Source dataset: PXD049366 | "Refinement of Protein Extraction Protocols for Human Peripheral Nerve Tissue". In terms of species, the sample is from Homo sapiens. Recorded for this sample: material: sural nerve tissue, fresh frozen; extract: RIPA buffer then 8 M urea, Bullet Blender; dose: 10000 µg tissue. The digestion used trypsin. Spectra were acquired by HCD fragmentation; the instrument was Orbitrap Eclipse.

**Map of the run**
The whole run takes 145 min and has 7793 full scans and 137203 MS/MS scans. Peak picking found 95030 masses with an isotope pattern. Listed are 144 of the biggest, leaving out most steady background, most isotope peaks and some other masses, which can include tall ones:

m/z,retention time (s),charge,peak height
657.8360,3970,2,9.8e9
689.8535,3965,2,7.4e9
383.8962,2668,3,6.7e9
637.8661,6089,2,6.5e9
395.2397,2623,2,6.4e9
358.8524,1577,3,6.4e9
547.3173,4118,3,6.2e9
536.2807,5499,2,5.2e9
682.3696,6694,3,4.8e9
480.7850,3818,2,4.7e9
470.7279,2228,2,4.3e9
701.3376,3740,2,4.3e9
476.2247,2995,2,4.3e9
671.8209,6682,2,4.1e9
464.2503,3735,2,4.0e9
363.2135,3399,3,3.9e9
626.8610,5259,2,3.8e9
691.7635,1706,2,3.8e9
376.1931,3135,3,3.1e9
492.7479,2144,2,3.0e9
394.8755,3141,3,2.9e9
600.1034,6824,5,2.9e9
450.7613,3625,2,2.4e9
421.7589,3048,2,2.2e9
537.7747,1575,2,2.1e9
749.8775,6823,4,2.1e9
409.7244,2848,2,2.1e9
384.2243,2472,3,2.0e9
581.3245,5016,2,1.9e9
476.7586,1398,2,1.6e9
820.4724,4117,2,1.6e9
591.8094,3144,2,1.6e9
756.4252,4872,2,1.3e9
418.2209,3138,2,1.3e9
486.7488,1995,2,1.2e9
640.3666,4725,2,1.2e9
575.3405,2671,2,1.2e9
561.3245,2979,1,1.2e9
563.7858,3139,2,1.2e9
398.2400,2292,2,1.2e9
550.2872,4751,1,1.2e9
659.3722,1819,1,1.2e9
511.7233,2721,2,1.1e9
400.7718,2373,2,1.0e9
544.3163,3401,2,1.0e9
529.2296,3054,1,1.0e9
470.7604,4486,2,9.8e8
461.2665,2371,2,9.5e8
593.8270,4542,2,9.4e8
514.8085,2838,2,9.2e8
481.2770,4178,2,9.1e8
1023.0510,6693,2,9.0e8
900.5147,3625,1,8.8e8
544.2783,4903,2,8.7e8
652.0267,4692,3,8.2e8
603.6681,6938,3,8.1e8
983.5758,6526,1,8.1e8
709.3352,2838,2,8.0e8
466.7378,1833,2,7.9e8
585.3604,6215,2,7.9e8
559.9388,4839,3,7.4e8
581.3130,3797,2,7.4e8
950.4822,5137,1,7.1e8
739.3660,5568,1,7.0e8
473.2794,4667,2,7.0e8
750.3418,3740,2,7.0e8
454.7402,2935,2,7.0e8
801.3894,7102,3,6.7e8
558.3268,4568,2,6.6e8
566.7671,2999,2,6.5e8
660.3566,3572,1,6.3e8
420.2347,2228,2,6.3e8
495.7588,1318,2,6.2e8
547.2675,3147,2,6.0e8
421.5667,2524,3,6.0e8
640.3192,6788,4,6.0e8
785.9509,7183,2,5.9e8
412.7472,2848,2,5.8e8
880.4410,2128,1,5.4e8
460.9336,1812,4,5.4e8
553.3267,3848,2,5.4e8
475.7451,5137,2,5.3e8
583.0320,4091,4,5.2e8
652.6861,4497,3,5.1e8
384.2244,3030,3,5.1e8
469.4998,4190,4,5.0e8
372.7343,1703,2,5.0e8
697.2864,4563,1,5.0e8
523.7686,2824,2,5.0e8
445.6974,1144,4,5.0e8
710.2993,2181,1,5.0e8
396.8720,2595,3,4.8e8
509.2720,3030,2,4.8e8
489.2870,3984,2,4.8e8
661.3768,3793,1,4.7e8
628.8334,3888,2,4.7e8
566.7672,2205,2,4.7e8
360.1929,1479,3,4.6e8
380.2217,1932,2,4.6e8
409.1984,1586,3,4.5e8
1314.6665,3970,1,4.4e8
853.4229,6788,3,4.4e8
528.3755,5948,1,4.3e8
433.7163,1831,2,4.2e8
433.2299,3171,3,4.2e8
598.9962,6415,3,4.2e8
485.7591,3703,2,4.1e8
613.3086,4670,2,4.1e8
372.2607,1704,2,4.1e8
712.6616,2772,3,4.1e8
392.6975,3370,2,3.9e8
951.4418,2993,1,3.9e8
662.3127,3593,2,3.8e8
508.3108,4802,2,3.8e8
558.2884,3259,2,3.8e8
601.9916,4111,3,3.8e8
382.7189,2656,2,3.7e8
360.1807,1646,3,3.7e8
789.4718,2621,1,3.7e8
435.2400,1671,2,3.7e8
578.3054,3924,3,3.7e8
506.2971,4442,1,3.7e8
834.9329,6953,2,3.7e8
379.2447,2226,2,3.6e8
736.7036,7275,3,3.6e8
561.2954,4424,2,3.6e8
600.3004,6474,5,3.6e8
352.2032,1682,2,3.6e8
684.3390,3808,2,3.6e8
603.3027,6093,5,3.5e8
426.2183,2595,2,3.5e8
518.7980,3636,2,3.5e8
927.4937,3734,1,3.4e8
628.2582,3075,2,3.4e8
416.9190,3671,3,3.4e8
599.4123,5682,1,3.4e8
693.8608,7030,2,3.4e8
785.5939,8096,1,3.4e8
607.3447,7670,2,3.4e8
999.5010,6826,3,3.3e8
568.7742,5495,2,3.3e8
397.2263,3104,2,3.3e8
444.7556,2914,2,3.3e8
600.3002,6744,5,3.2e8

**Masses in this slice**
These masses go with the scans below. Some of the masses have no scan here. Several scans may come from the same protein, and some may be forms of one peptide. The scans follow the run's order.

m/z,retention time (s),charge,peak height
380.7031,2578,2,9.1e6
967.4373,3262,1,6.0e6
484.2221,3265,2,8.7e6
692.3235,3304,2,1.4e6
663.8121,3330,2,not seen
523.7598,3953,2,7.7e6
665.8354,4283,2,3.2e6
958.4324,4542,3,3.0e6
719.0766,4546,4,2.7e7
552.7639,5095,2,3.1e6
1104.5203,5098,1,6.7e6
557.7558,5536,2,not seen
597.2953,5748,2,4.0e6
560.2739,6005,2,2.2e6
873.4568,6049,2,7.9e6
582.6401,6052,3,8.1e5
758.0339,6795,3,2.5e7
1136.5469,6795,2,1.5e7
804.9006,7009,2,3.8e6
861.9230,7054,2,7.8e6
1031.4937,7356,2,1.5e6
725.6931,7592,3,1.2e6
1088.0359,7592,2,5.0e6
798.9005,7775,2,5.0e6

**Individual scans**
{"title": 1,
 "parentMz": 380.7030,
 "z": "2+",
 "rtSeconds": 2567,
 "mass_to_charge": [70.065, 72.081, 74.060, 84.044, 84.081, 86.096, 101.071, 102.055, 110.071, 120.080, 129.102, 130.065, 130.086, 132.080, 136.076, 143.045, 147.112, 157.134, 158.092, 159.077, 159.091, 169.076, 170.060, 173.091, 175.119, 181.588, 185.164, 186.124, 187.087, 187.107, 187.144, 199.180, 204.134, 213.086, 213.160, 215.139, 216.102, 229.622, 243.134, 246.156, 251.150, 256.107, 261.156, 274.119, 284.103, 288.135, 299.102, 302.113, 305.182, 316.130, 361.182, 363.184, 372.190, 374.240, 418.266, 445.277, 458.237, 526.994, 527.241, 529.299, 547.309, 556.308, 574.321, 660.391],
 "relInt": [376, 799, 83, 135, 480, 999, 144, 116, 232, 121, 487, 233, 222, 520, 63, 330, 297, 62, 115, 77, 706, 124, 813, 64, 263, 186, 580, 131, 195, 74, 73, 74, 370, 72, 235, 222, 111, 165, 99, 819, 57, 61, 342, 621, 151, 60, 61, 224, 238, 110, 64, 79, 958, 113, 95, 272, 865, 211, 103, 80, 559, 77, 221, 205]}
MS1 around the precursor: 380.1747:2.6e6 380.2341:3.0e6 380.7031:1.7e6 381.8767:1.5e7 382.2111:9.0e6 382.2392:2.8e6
Putative peptide: WEALGGK
P(correct): 99%
Source protein: Gelsolin (GSN, P06396)
Assigned peaks: {"84.04": "immonium E-H2O", "84.08": "immonium K-NH3", "86.10": "immonium L/I", "102.06": "immonium E", "129.10": "y1-H2O", "130.09": "y1-NH3", "147.11": "y1", "159.09": "immonium W", "186.12": "y2-H2O", "187.11": "y2-NH3", "204.13": "y2", "261.16": "y3", "288.14": "a2", "316.13": "b2", "372.19": "parent-NH3++", "374.24": "y4", "445.28": "y5", "556.31": "y6-H2O", "574.32": "y6"}

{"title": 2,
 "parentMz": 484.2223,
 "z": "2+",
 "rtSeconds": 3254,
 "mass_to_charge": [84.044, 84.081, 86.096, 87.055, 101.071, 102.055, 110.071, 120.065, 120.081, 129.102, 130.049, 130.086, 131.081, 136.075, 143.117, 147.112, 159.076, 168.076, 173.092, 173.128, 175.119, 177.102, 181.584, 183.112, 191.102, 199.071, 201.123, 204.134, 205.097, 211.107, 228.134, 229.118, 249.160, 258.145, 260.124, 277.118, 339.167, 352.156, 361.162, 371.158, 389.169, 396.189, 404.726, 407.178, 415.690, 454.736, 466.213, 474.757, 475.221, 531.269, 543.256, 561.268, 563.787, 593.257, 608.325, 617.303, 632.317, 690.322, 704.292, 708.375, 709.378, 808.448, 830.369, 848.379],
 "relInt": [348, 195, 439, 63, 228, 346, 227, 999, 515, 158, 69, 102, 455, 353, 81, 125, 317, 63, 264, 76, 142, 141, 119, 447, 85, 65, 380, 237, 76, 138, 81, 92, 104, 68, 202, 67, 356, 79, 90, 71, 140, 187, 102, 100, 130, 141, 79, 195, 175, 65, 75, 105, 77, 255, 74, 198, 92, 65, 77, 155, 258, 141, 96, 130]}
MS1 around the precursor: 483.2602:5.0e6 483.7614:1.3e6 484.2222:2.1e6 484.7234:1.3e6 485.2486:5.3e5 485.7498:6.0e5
Putative peptide: EVQGFESAT
P(correct): 99%
Source protein: Gelsolin (GSN, P06396)
Assigned peaks: {"84.04": "immonium E-H2O", "101.07": "immonium Q", "102.06": "a1", "120.07": "y1", "120.08": "immonium F", "131.08": "int. SA-CO", "159.08": "int. SA", "173.09": "y2-H2O", "177.10": "int. GF-CO", "191.10": "y2", "201.12": "a2", "205.10": "int. GF", "211.11": "b2-H2O", "228.13": "int. VQ", "229.12": "b2", "260.12": "y3-H2O", "277.12": "int. FE", "339.17": "b3-H2O", "389.17": "y4-H2O", "396.19": "b4-H2O", "407.18": "y4", "475.22": "parent-H2O++", "543.26": "b5-H2O", "561.27": "b5", "593.26": "y6-H2O", "830.37": "b8-H2O", "848.38": "b8"}

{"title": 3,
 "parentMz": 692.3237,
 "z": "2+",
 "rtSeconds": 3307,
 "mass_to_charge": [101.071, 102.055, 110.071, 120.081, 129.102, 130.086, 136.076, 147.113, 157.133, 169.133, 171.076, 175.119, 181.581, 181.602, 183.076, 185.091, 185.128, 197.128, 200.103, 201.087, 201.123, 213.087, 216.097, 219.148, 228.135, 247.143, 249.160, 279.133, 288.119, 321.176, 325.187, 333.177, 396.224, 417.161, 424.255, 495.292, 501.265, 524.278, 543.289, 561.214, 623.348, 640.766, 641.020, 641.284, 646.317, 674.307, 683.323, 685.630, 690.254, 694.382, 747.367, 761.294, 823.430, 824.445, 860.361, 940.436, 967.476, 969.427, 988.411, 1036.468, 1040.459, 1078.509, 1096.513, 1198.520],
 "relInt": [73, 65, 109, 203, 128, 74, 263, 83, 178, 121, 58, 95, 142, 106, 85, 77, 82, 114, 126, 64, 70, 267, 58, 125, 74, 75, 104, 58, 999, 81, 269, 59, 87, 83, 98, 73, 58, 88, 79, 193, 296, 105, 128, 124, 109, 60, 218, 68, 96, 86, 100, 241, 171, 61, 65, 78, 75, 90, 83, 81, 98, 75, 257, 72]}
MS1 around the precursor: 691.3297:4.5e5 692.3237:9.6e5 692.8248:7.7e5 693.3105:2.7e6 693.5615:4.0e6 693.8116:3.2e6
Putative peptide: AQPVQVAEGSEPDG
P(correct): 99%
Source protein: Gelsolin (GSN, P06396)
Assigned peaks: {"101.07": "immonium Q", "102.06": "immonium E", "169.13": "int. PV-CO", "183.08": "b2-NH3", "185.09": "int. PD-CO", "197.13": "int. PV", "200.10": "b2", "201.09": "int. AE", "213.09": "int. PD", "228.14": "int. VQ", "288.12": "y3", "325.19": "int. QPV", "396.22": "b4", "417.16": "y4", "424.26": "int. PVQV", "495.29": "int. PVQVA", "524.28": "b5", "561.21": "y6", "623.35": "b6", "683.32": "parent-H2O++", "690.25": "y7", "694.38": "b7", "761.29": "y8", "823.43": "b8", "860.36": "y9", "967.48": "b10", "988.41": "y10", "1078.51": "b11-H2O", "1096.51": "b11"}

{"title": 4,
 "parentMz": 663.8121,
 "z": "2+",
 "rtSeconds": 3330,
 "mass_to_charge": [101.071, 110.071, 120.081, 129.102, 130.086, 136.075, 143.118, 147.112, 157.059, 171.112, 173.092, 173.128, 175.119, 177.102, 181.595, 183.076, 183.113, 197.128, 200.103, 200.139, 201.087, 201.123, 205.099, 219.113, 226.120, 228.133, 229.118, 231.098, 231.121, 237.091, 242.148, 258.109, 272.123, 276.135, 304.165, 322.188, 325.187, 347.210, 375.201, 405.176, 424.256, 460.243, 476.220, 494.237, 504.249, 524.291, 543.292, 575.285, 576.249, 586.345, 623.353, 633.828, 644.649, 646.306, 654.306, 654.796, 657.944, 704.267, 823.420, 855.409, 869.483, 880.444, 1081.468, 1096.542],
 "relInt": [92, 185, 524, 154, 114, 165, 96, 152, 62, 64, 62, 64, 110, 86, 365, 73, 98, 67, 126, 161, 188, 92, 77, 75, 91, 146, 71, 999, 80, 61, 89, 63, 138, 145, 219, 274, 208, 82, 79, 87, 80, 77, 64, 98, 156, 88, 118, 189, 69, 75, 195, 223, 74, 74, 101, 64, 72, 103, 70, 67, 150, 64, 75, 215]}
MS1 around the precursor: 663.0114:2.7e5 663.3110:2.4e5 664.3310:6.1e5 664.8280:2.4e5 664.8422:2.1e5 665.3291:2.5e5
Compared with scan 3, the neutral mass is about 57.02 Da lighter. Recurring here: scan 3's b2, b6 and b8. Shifted by that mass: that scan's y3 to 231.10 (y2 here), y8 to 704.27 (y7 here).
Putative peptide: AQPVQVAEGSEPD
P(correct): 99%
Source protein: Gelsolin (GSN, P06396)
Assigned peaks: {"101.07": "immonium Q", "183.08": "b2-NH3", "200.10": "b2", "231.10": "y2", "258.11": "int. AEG", "325.19": "int. QPV", "424.26": "int. PVQV", "524.29": "b5", "623.35": "b6", "654.80": "parent-H2O++", "704.27": "y7", "823.42": "b8", "880.44": "b9", "1096.54": "b11"}

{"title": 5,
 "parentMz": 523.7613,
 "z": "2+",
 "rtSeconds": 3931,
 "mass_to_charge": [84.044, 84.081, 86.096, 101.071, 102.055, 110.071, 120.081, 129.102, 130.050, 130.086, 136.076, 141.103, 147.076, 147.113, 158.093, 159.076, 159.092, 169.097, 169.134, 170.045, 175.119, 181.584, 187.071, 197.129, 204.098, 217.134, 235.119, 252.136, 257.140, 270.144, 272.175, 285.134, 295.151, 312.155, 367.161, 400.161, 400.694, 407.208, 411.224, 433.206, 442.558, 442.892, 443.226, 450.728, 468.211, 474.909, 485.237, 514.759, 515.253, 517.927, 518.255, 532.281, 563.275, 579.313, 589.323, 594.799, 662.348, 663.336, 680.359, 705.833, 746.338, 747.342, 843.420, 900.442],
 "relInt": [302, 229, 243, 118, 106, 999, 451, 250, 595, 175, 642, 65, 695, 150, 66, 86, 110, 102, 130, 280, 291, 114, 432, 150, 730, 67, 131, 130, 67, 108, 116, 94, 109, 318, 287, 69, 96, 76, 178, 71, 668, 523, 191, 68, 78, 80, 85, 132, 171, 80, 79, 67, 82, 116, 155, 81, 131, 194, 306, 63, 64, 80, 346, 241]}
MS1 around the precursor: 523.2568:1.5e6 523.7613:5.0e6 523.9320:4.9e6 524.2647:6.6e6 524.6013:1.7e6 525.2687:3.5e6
Putative peptide: VPVDPATYGQ
P(correct): 99%
Source protein: Gelsolin (GSN, P06396)
Assigned peaks: {"84.04": "immonium Q-NH3", "101.07": "immonium Q", "130.05": "y1-NH3", "136.08": "immonium Y", "147.08": "y1", "169.13": "a2", "187.07": "y2-NH3", "197.13": "b2", "204.10": "y2", "252.14": "int. PAT-H2O", "270.14": "int. PAT", "312.16": "int. PVD", "367.16": "y3", "411.22": "b4", "433.21": "int. PATY", "468.21": "y4", "514.76": "parent-H2O++", "515.25": "parent-NH3++", "579.31": "b6", "662.35": "b7-H2O", "680.36": "b7", "843.42": "b8", "900.44": "b9"}

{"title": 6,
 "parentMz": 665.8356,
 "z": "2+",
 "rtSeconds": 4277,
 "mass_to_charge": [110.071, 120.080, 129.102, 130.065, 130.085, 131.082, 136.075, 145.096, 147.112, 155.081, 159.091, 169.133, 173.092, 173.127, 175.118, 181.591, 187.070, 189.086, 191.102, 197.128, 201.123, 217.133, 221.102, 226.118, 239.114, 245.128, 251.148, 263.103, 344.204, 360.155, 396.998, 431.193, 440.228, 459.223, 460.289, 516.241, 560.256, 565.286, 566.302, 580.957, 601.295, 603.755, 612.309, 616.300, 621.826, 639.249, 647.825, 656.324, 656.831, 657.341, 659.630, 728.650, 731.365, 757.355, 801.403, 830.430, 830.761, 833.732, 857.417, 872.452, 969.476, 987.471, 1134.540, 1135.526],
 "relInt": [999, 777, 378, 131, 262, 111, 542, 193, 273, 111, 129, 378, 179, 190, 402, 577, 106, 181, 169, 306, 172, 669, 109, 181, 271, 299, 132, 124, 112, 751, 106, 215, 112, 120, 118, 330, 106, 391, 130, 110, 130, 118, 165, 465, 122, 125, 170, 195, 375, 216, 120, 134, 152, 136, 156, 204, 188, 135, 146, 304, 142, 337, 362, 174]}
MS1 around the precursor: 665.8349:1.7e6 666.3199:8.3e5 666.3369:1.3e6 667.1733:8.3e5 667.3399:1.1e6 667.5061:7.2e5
Putative peptide: VPFDAATLHTSTA
P(correct): 99%
Source protein: Gelsolin (GSN, P06396)
Assigned peaks: {"110.07": "immonium H", "120.08": "immonium F", "169.13": "a2", "173.09": "y2-H2O", "191.10": "y2", "197.13": "b2", "360.16": "int. PFD", "431.19": "int. PFDA", "459.22": "b4", "516.24": "y5", "601.30": "b6", "612.31": "b12-H2O++", "616.30": "y12++", "656.83": "parent-H2O++", "801.40": "y8", "872.45": "y9", "987.47": "y10", "1134.54": "y11"}

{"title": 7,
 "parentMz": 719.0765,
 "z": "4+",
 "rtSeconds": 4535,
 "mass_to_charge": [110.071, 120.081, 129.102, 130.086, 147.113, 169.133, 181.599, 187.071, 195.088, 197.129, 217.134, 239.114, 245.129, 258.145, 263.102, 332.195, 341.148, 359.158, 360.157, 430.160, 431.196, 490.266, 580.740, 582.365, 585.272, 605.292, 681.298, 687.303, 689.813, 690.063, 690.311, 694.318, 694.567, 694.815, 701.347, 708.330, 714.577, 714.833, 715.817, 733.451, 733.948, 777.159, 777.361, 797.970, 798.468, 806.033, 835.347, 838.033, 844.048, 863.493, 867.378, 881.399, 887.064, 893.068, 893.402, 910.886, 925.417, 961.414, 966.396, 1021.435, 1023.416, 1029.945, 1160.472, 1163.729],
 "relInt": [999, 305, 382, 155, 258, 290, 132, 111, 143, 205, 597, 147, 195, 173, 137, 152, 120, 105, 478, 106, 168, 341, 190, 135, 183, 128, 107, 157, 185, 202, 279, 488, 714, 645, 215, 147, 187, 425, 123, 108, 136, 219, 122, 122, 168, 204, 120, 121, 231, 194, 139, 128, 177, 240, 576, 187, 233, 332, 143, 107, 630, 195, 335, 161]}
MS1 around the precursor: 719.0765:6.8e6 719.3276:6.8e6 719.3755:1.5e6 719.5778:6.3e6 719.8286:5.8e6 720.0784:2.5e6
Putative peptide: VPFDAATLHTSTAMAAQHGMDDDGTGQK
P(correct): 99%
Source protein: Gelsolin (GSN, P06396)
Assigned peaks: {"110.07": "immonium H", "120.08": "immonium F", "129.10": "y1-H2O", "130.09": "y1-NH3", "147.11": "y1", "169.13": "a2", "187.07": "int. DA", "195.09": "int. HG", "197.13": "b2", "217.13": "int. PF-CO", "239.11": "int. HT", "245.13": "int. PF", "258.15": "y2-NH3", "263.10": "int. FD", "332.20": "y3", "359.16": "int. DAAT", "360.16": "int. PFD", "431.20": "int. PFDA", "490.27": "y5", "580.74": "y11++", "605.29": "y6", "694.32": "y27++++", "694.57": "y27++++ iso1", "694.82": "y27++++ iso2", "714.58": "parent-H2O++++", "714.83": "parent-NH3++++", "715.82": "y14++", "835.35": "y8", "844.05": "y25+++", "867.38": "y17++", "893.07": "y26+++", "893.40": "y26+++ iso1", "910.89": "y18++", "925.42": "y27+++", "961.41": "y19++", "966.40": "y9", "1021.44": "y20-NH3++", "1023.42": "y10", "1029.95": "y20++", "1160.47": "y11"}

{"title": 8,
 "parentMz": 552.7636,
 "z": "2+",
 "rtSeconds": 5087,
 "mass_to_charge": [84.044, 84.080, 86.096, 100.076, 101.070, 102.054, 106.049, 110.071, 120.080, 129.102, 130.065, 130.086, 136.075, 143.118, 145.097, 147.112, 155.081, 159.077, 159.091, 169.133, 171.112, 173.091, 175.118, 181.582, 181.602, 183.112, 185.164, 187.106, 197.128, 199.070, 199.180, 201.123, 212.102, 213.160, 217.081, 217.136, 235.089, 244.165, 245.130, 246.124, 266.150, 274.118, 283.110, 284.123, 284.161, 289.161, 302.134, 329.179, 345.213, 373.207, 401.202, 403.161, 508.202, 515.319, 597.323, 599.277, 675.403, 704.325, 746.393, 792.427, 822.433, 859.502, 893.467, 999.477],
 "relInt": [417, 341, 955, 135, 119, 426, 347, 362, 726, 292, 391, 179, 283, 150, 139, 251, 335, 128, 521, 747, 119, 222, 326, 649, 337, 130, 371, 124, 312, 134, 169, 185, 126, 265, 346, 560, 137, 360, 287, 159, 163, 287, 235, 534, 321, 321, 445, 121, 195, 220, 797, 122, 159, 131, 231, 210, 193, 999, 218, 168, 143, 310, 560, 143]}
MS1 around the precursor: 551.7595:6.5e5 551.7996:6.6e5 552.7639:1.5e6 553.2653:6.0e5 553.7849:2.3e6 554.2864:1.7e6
Putative peptide: ATEVPVSWES
P(correct): 99%
Source protein: Gelsolin (GSN, P06396)
Assigned peaks: {"84.04": "immonium E-H2O", "102.05": "immonium E", "106.05": "y1", "145.10": "a2", "155.08": "b2-H2O", "159.09": "immonium W", "173.09": "b2", "217.08": "y2-H2O", "235.09": "y2", "266.15": "int. PVS-H2O", "284.12": "b3-H2O", "284.16": "int. PVS", "302.13": "b3", "373.21": "a4", "401.20": "b4", "403.16": "y3-H2O", "508.20": "y4", "597.32": "b6", "599.28": "int. PVSWE", "704.33": "y6", "999.48": "b9"}

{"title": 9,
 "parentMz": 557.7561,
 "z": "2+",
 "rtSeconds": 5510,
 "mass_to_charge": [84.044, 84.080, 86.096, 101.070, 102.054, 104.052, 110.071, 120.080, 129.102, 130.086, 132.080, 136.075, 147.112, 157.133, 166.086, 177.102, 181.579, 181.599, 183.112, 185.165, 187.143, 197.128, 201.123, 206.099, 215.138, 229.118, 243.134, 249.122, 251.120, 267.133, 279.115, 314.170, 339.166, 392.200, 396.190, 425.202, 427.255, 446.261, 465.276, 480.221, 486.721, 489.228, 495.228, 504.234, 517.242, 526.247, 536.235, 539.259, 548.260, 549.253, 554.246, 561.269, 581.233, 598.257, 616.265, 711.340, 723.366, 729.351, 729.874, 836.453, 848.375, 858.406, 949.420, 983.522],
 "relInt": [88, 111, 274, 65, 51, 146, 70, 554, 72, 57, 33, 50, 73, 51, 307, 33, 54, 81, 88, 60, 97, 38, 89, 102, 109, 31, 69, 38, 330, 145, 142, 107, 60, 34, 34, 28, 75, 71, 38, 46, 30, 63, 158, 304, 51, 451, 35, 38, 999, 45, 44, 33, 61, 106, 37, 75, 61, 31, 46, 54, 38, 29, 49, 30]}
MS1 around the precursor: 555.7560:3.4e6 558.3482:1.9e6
Relative to scan 2, the neutral mass is about 147.07 Da heavier. Recurring here: that scan's b2, b5 and b8. Shifted by that mass: scan 2's y1 to 267.13 (y2 here), y4 to 554.25 (y5 here).
Putative peptide: EVQGFESATF
P(correct): 99%
Source protein: Gelsolin (GSN, P06396)
Assigned peaks: {"84.04": "immonium E-H2O", "101.07": "immonium Q", "102.05": "a1", "120.08": "immonium F", "166.09": "y1", "201.12": "a2", "229.12": "b2", "249.12": "y2-H2O", "267.13": "y2", "339.17": "b3-H2O", "396.19": "b4-H2O", "425.20": "y4", "536.24": "y5-H2O", "554.25": "y5", "561.27": "b5", "848.38": "b8", "949.42": "b9"}

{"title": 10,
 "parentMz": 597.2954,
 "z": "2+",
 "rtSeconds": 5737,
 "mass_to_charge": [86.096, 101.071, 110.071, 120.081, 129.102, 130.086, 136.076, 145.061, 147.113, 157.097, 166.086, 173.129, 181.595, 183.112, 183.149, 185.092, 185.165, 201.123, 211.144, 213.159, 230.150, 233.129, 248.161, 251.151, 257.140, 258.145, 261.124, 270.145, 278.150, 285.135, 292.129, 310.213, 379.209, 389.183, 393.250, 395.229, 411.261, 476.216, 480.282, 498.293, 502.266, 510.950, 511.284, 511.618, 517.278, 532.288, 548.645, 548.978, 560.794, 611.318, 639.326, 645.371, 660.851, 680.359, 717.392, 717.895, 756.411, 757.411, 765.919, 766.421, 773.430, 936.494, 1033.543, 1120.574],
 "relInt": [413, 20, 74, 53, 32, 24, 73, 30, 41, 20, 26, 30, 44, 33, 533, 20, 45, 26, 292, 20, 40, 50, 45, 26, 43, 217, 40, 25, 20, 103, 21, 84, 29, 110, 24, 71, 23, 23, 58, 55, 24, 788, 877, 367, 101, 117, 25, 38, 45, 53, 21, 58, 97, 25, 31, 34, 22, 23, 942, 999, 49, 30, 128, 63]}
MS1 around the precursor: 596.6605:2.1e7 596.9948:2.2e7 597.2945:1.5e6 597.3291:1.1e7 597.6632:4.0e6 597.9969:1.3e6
Putative peptide: VPVDPATYGQF
P(correct): 30%
Source protein: Gelsolin (GSN, P06396), if the peptide is right
Assigned peaks: {"101.07": "immonium Q", "120.08": "immonium F", "136.08": "immonium Y", "166.09": "y1", "680.36": "b7"}

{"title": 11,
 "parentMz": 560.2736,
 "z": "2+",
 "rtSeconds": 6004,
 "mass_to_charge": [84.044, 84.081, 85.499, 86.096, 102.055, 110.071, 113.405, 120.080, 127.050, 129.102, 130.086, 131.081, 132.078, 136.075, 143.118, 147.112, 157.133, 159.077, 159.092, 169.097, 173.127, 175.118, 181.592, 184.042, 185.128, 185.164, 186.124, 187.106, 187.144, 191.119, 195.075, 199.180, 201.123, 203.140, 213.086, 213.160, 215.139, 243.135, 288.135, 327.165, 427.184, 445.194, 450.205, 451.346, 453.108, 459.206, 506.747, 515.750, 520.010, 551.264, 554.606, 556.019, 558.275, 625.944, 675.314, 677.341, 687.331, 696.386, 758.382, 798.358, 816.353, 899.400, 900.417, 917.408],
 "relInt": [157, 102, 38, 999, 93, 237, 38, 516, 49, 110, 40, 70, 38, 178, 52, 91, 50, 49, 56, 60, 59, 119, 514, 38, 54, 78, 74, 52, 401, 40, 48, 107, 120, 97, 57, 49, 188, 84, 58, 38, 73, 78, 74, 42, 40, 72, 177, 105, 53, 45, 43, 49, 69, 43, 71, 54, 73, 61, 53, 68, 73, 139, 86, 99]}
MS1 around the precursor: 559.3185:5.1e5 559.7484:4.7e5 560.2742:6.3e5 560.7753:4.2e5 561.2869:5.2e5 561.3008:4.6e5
Putative peptide: TIDDLEETLA
P(correct): 99%
Source protein: a variant or close relative of Tropomyosin beta chain (TPM2, P07951)
Assigned peaks: {"84.04": "immonium E-H2O", "86.10": "immonium L/I", "102.06": "immonium E", "185.13": "y2-H2O", "187.14": "a2", "203.14": "y2", "215.14": "b2", "427.18": "b4-H2O", "445.19": "b4", "551.26": "parent-H2O++", "558.28": "b5", "687.33": "b6", "798.36": "b7-H2O", "816.35": "b7", "899.40": "b8-H2O", "917.41": "b8"}

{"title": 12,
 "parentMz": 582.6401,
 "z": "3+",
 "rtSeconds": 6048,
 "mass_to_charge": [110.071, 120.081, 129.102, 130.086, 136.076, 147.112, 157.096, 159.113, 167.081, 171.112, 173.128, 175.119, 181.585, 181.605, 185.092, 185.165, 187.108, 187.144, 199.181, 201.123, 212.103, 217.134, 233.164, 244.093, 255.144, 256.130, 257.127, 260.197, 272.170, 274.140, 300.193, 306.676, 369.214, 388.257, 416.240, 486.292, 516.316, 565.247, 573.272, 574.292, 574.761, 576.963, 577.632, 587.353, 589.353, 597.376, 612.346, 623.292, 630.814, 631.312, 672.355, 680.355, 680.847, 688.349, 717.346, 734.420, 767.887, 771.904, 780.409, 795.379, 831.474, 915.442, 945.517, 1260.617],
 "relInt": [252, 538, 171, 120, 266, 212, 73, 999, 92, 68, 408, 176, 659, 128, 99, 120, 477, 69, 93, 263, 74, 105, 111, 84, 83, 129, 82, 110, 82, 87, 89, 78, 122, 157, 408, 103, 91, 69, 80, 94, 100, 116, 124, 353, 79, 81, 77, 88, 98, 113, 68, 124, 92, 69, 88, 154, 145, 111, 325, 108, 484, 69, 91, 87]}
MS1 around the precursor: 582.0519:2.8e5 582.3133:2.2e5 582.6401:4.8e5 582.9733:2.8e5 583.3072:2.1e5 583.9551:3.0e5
Putative peptide: SVSLVADENPFAQGALK
P(correct): 99%
Source protein: Gelsolin (GSN, P06396)
Assigned peaks: {"120.08": "immonium F", "129.10": "y1-H2O", "130.09": "y1-NH3", "147.11": "y1", "159.11": "a2", "171.11": "int. VA", "173.13": "int. SL-CO", "187.11": "b2", "201.12": "int. SL", "212.10": "int. NP", "244.09": "int. EN", "256.13": "b3-H2O", "260.20": "y2", "274.14": "b3", "300.19": "int. VSL", "369.21": "b4-H2O", "388.26": "y4", "416.24": "y8++", "486.29": "b5", "516.32": "y5", "576.96": "parent-NH3+++", "587.35": "y6", "630.81": "y12++", "631.31": "y12++ iso1", "672.36": "b7", "680.36": "y13++", "734.42": "y7", "780.41": "y15++", "831.47": "y8", "915.44": "b9", "945.52": "y9", "1260.62": "y12"}

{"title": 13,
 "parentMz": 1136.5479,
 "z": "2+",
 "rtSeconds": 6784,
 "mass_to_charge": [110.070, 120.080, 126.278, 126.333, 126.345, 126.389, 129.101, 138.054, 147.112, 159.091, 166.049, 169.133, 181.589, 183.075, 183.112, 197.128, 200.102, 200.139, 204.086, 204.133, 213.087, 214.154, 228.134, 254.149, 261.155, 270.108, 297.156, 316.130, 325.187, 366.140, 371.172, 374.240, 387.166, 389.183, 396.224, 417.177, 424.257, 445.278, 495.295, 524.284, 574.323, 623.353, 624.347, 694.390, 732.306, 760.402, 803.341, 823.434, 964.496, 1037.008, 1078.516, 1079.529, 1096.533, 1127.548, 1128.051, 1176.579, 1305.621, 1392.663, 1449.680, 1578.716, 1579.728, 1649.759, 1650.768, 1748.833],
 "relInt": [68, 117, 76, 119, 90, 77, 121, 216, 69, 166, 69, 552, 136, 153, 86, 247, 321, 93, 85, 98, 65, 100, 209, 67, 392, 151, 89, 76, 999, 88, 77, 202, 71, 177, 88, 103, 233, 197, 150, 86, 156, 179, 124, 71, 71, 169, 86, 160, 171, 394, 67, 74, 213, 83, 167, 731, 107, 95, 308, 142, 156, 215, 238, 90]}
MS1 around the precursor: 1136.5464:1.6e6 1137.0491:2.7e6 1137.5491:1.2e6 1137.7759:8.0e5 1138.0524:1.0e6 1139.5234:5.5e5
Compared with scan 3, the neutral mass is about 888.45 Da heavier. Recurring here: that scan's b2, b4, b5, b6, b7, b8 and b11. Moved by the same mass: scan 3's y3 to 1176.58 (y11 here), y4 to 1305.62 (y12 here), y6 to 1449.68 (y14 here), y7 to 1578.72 (y15 here), y8 to 1649.76 (y16 here).
Putative peptide: AQPVQVAEGSEPDGFWEALGGK
P(correct): 99%
Source protein: Gelsolin (GSN, P06396)
Assigned peaks: {"120.08": "immonium F", "129.10": "y1-H2O", "147.11": "y1", "159.09": "immonium W", "169.13": "int. PV-CO", "183.08": "b2-NH3", "197.13": "int. PV", "200.10": "b2", "200.14": "int. VQ-CO", "204.13": "y2", "213.09": "int. PD", "228.13": "int. VQ", "261.16": "y3", "270.11": "int. PDG", "297.16": "b3", "316.13": "int. WE", "325.19": "int. QPV", "374.24": "y4", "387.17": "int. WEA", "396.22": "b4", "417.18": "int. PDGF", "424.26": "int. PVQV", "445.28": "y5", "495.30": "int. PVQVA", "524.28": "b5", "574.32": "y6", "623.35": "b6", "694.39": "b7", "732.31": "int. PDGFWE", "760.40": "y7", "823.43": "b8", "964.50": "y9", "1037.01": "y20++", "1078.52": "b11-H2O", "1079.53": "y10", "1096.53": "b11", "1127.55": "parent-H2O++", "1128.05": "parent-NH3++", "1176.58": "y11", "1305.62": "y12", "1392.66": "y13", "1449.68": "y14", "1578.72": "y15", "1579.73": "y15 iso1", "1649.76": "y16", "1650.77": "y16 iso1", "1748.83": "y17"}

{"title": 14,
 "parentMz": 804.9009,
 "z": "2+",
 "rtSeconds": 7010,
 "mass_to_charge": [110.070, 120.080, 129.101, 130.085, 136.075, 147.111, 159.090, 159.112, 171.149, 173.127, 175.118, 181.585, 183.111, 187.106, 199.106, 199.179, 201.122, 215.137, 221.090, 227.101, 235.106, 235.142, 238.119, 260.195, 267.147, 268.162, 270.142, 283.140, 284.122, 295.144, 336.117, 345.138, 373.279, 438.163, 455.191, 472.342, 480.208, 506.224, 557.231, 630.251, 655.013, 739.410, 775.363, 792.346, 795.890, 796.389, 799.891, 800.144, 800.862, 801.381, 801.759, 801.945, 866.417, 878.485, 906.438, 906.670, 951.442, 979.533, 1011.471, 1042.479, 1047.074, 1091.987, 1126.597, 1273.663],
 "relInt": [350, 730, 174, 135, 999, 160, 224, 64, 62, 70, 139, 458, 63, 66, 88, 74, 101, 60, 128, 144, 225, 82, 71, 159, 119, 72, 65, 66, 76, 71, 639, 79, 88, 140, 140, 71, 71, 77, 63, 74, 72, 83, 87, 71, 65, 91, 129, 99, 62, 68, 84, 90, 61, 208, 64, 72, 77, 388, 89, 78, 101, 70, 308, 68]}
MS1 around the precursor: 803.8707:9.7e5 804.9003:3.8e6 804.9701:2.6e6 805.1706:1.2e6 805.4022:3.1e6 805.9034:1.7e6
Putative peptide: YGDFFTGDAYVILK
P(correct): 99%
Source protein: Gelsolin (GSN, P06396)
Assigned peaks: {"120.08": "immonium F", "129.10": "y1-H2O", "130.09": "y1-NH3", "136.08": "immonium Y", "147.11": "y1", "221.09": "b2", "235.11": "int. AY", "260.20": "y2", "336.12": "b3", "345.14": "int. TGDA", "373.28": "y3", "472.34": "y4", "630.25": "b5", "795.89": "parent-H2O++", "796.39": "parent-NH3++", "878.49": "y8", "979.53": "y9", "1126.60": "y10", "1273.66": "y11"}

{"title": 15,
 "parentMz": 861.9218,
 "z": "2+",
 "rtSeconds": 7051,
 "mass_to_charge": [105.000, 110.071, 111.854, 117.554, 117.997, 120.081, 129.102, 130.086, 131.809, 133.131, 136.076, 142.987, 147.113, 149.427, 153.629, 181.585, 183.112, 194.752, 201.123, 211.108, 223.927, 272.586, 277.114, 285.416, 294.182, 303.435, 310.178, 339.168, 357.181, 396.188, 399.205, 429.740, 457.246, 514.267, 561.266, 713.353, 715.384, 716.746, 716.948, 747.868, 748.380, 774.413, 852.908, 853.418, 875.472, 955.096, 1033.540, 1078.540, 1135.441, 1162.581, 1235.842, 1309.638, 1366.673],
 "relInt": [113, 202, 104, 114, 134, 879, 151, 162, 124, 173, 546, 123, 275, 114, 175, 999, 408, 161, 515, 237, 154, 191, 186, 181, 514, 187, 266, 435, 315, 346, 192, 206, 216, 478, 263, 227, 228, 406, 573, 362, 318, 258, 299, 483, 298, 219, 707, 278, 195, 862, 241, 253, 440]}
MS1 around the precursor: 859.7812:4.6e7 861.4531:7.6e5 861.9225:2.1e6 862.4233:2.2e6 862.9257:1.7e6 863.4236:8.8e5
Relative to scan 9, the neutral mass is about 608.33 Da heavier. Recurring here: scan 9's b5. Shifted by that mass: that scan's y1 to 774.41 (y6 here), y2 to 875.47 (y7 here), y4 to 1033.54 (y9 here), y5 to 1162.58 (y10 here).
Putative peptide: EVQGFESATFLGYFK
P(correct): 99%
Source protein: Gelsolin (GSN, P06396)
Assigned peaks: {"120.08": "immonium F", "129.10": "y1-H2O", "130.09": "y1-NH3", "136.08": "immonium Y", "147.11": "y1", "201.12": "a2", "211.11": "b2-H2O", "294.18": "y2", "339.17": "b3-H2O", "357.18": "b3", "396.19": "b4-H2O", "457.25": "y3", "514.27": "y4", "561.27": "b5", "747.87": "y13++", "774.41": "y6", "853.42": "parent-NH3++", "875.47": "y7", "1033.54": "y9", "1162.58": "y10", "1309.64": "y11", "1366.67": "y12"}

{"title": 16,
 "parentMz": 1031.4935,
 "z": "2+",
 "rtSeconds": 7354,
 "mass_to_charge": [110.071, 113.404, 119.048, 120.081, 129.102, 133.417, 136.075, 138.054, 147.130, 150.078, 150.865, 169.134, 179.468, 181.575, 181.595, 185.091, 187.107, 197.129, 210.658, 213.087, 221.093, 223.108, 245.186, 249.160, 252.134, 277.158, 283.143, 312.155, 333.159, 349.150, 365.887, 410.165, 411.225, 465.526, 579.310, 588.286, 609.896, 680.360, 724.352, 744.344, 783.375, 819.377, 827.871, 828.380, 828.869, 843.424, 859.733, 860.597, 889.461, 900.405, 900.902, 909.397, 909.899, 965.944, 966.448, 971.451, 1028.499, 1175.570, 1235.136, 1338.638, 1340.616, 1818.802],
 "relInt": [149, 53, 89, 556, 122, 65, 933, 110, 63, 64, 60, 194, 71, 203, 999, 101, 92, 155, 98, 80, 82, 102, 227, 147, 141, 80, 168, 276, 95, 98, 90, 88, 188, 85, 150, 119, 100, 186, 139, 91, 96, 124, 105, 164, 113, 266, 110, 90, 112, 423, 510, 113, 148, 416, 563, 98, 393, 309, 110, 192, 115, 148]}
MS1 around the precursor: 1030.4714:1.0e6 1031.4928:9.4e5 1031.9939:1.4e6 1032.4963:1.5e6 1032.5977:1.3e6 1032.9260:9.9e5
Against scan 5, the neutral mass is about 1015.46 Da heavier. The peaks in common include that scan's b2, b4, b6, b7 and b8.
Putative peptide: VPVDPATYGQFYGGDSYII
P(correct): 98%
Source protein: Gelsolin (GSN, P06396)
Assigned peaks: {"120.08": "immonium F", "136.08": "immonium Y", "169.13": "a2", "197.13": "b2", "245.19": "y2", "312.16": "int. PVD", "349.15": "int. YGQ", "411.23": "b4", "579.31": "b6", "680.36": "b7", "724.35": "y7", "843.42": "b8", "1028.50": "b10", "1175.57": "b11", "1338.64": "b12"}

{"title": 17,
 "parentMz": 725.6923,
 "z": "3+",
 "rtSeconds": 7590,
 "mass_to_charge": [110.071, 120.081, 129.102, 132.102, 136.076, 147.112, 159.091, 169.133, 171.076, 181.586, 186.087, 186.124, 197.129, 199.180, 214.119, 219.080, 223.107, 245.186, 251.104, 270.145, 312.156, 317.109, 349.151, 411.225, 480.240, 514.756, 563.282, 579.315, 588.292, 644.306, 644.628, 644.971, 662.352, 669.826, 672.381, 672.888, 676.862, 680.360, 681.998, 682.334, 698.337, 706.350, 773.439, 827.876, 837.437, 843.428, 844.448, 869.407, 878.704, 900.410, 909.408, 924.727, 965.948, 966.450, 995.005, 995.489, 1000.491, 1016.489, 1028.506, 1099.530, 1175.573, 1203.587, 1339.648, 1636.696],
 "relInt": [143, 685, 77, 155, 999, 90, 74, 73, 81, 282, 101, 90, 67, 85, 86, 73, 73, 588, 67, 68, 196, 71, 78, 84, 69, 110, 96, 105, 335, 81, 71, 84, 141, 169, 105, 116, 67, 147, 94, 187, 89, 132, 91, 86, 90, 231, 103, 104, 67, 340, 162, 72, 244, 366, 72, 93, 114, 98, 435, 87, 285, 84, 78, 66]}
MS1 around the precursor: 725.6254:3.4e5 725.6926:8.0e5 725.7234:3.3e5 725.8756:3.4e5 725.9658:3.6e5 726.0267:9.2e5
Compared with scan 16, this peptide measures about 113.08 Da heavier. Shared peaks include that scan's b2, b4, b6, b7, b8, b10, b11 and y2. Moved by the same mass: scan 16's y7 to 837.44 (y8 here).
Putative peptide: VPVDPATYGQFYGGDSYIIL
P(correct): 98%
Source protein: Gelsolin (GSN, P06396)
Assigned peaks: {"120.08": "immonium F", "132.10": "y1", "136.08": "immonium Y", "169.13": "a2", "186.09": "int. GQ", "197.13": "b2", "223.11": "int. SY-CO", "245.19": "y2", "251.10": "int. SY", "270.15": "int. PAT", "312.16": "int. PVD", "317.11": "int. GGDS", "349.15": "int. YGQ", "411.23": "b4", "579.32": "b6", "662.35": "b7-H2O", "680.36": "b7", "837.44": "y8", "843.43": "b8", "1000.49": "y9", "1028.51": "b10", "1175.57": "b11"}

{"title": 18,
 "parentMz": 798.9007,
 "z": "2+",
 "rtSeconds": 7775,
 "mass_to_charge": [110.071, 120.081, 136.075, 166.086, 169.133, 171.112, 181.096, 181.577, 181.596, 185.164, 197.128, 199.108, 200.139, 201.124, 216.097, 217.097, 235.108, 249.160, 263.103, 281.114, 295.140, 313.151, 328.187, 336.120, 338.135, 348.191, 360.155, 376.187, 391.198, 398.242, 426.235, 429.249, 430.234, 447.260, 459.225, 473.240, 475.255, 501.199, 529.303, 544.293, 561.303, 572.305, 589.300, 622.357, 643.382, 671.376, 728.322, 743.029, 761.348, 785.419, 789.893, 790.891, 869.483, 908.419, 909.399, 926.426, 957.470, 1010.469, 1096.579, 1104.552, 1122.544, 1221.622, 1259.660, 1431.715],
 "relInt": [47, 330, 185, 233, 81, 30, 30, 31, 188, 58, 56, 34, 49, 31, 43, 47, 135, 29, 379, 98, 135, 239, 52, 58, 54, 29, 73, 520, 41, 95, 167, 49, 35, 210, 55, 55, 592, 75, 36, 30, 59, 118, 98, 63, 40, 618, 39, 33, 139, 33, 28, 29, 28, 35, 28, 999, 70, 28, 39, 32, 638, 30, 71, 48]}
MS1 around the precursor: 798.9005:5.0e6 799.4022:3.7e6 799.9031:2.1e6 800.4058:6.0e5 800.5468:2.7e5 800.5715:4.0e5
Putative peptide: FDLVPVPTNLYGDF
P(correct): 99%
Source protein: Gelsolin (GSN, P06396)
Assigned peaks: {"120.08": "immonium F", "136.08": "immonium Y", "166.09": "y1", "169.13": "int. VP-CO", "171.11": "int. PT-CO", "181.10": "int. PT-H2O", "197.13": "int. VP", "199.11": "int. PT", "216.10": "int. TN", "235.11": "a2", "263.10": "b2", "281.11": "y2", "295.14": "int. PTN-H2O", "313.15": "int. PTN", "328.19": "int. DLV", "336.12": "int. YGD", "338.14": "y3", "348.19": "a3", "376.19": "b3", "391.20": "int. NLY", "426.24": "int. PTNL", "447.26": "a4", "475.26": "b4", "501.20": "y4", "572.31": "b5", "589.30": "int. PTNLY", "622.36": "int. PVPTNL", "643.38": "a6", "671.38": "b6", "728.32": "y6", "789.89": "parent-H2O++", "869.48": "b8", "908.42": "y8-H2O", "909.40": "y8-NH3", "926.43": "y8", "1122.54": "y10", "1221.62": "y11", "1259.66": "b11", "1431.72": "b13"}

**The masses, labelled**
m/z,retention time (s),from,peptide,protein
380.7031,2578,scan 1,WEALGGK,GSN
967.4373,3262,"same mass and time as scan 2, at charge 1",EVQGFESAT,GSN
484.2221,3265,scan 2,EVQGFESAT,GSN
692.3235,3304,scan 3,AQPVQVAEGSEPDG,GSN
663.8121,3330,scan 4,AQPVQVAEGSEPD,GSN
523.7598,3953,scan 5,VPVDPATYGQ,GSN
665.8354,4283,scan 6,VPFDAATLHTSTA,GSN
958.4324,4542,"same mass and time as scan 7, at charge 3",VPFDAATLHTSTAMAAQHGMDDDGTGQK,GSN
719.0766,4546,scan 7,VPFDAATLHTSTAMAAQHGMDDDGTGQK,GSN
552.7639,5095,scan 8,ATEVPVSWES,GSN
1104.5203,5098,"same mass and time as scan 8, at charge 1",ATEVPVSWES,GSN
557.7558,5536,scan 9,EVQGFESATF,GSN
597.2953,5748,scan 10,VPVDPATYGQF (only a guess),"GSN, if the peptide is right"
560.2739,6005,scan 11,TIDDLEETLA,a variant or close relative of TPM2
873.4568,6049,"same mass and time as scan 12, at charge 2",SVSLVADENPFAQGALK,GSN
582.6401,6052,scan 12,SVSLVADENPFAQGALK,GSN
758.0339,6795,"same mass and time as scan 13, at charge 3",AQPVQVAEGSEPDGFWEALGGK,GSN
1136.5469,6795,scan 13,AQPVQVAEGSEPDGFWEALGGK,GSN
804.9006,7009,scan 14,YGDFFTGDAYVILK,GSN
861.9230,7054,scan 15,EVQGFESATFLGYFK,GSN
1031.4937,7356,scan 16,VPVDPATYGQFYGGDSYII,GSN
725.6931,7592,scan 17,VPVDPATYGQFYGGDSYIIL,GSN
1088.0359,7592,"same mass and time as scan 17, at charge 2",VPVDPATYGQFYGGDSYIIL,GSN
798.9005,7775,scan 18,FDLVPVPTNLYGDF,GSN

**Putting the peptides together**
- Scans 1, 2, 3, 4, 5, 6, 7, 8, 9, 12, 13, 14, 15, 16, 17 and 18: 16 peptides of Gelsolin (GSN, P06396). These scans cover residues 76-99, 148-162, 200-209, 311-327, 420-447, 458-477 and 627-648 of its 782 residues. Scan 10 may belong here too.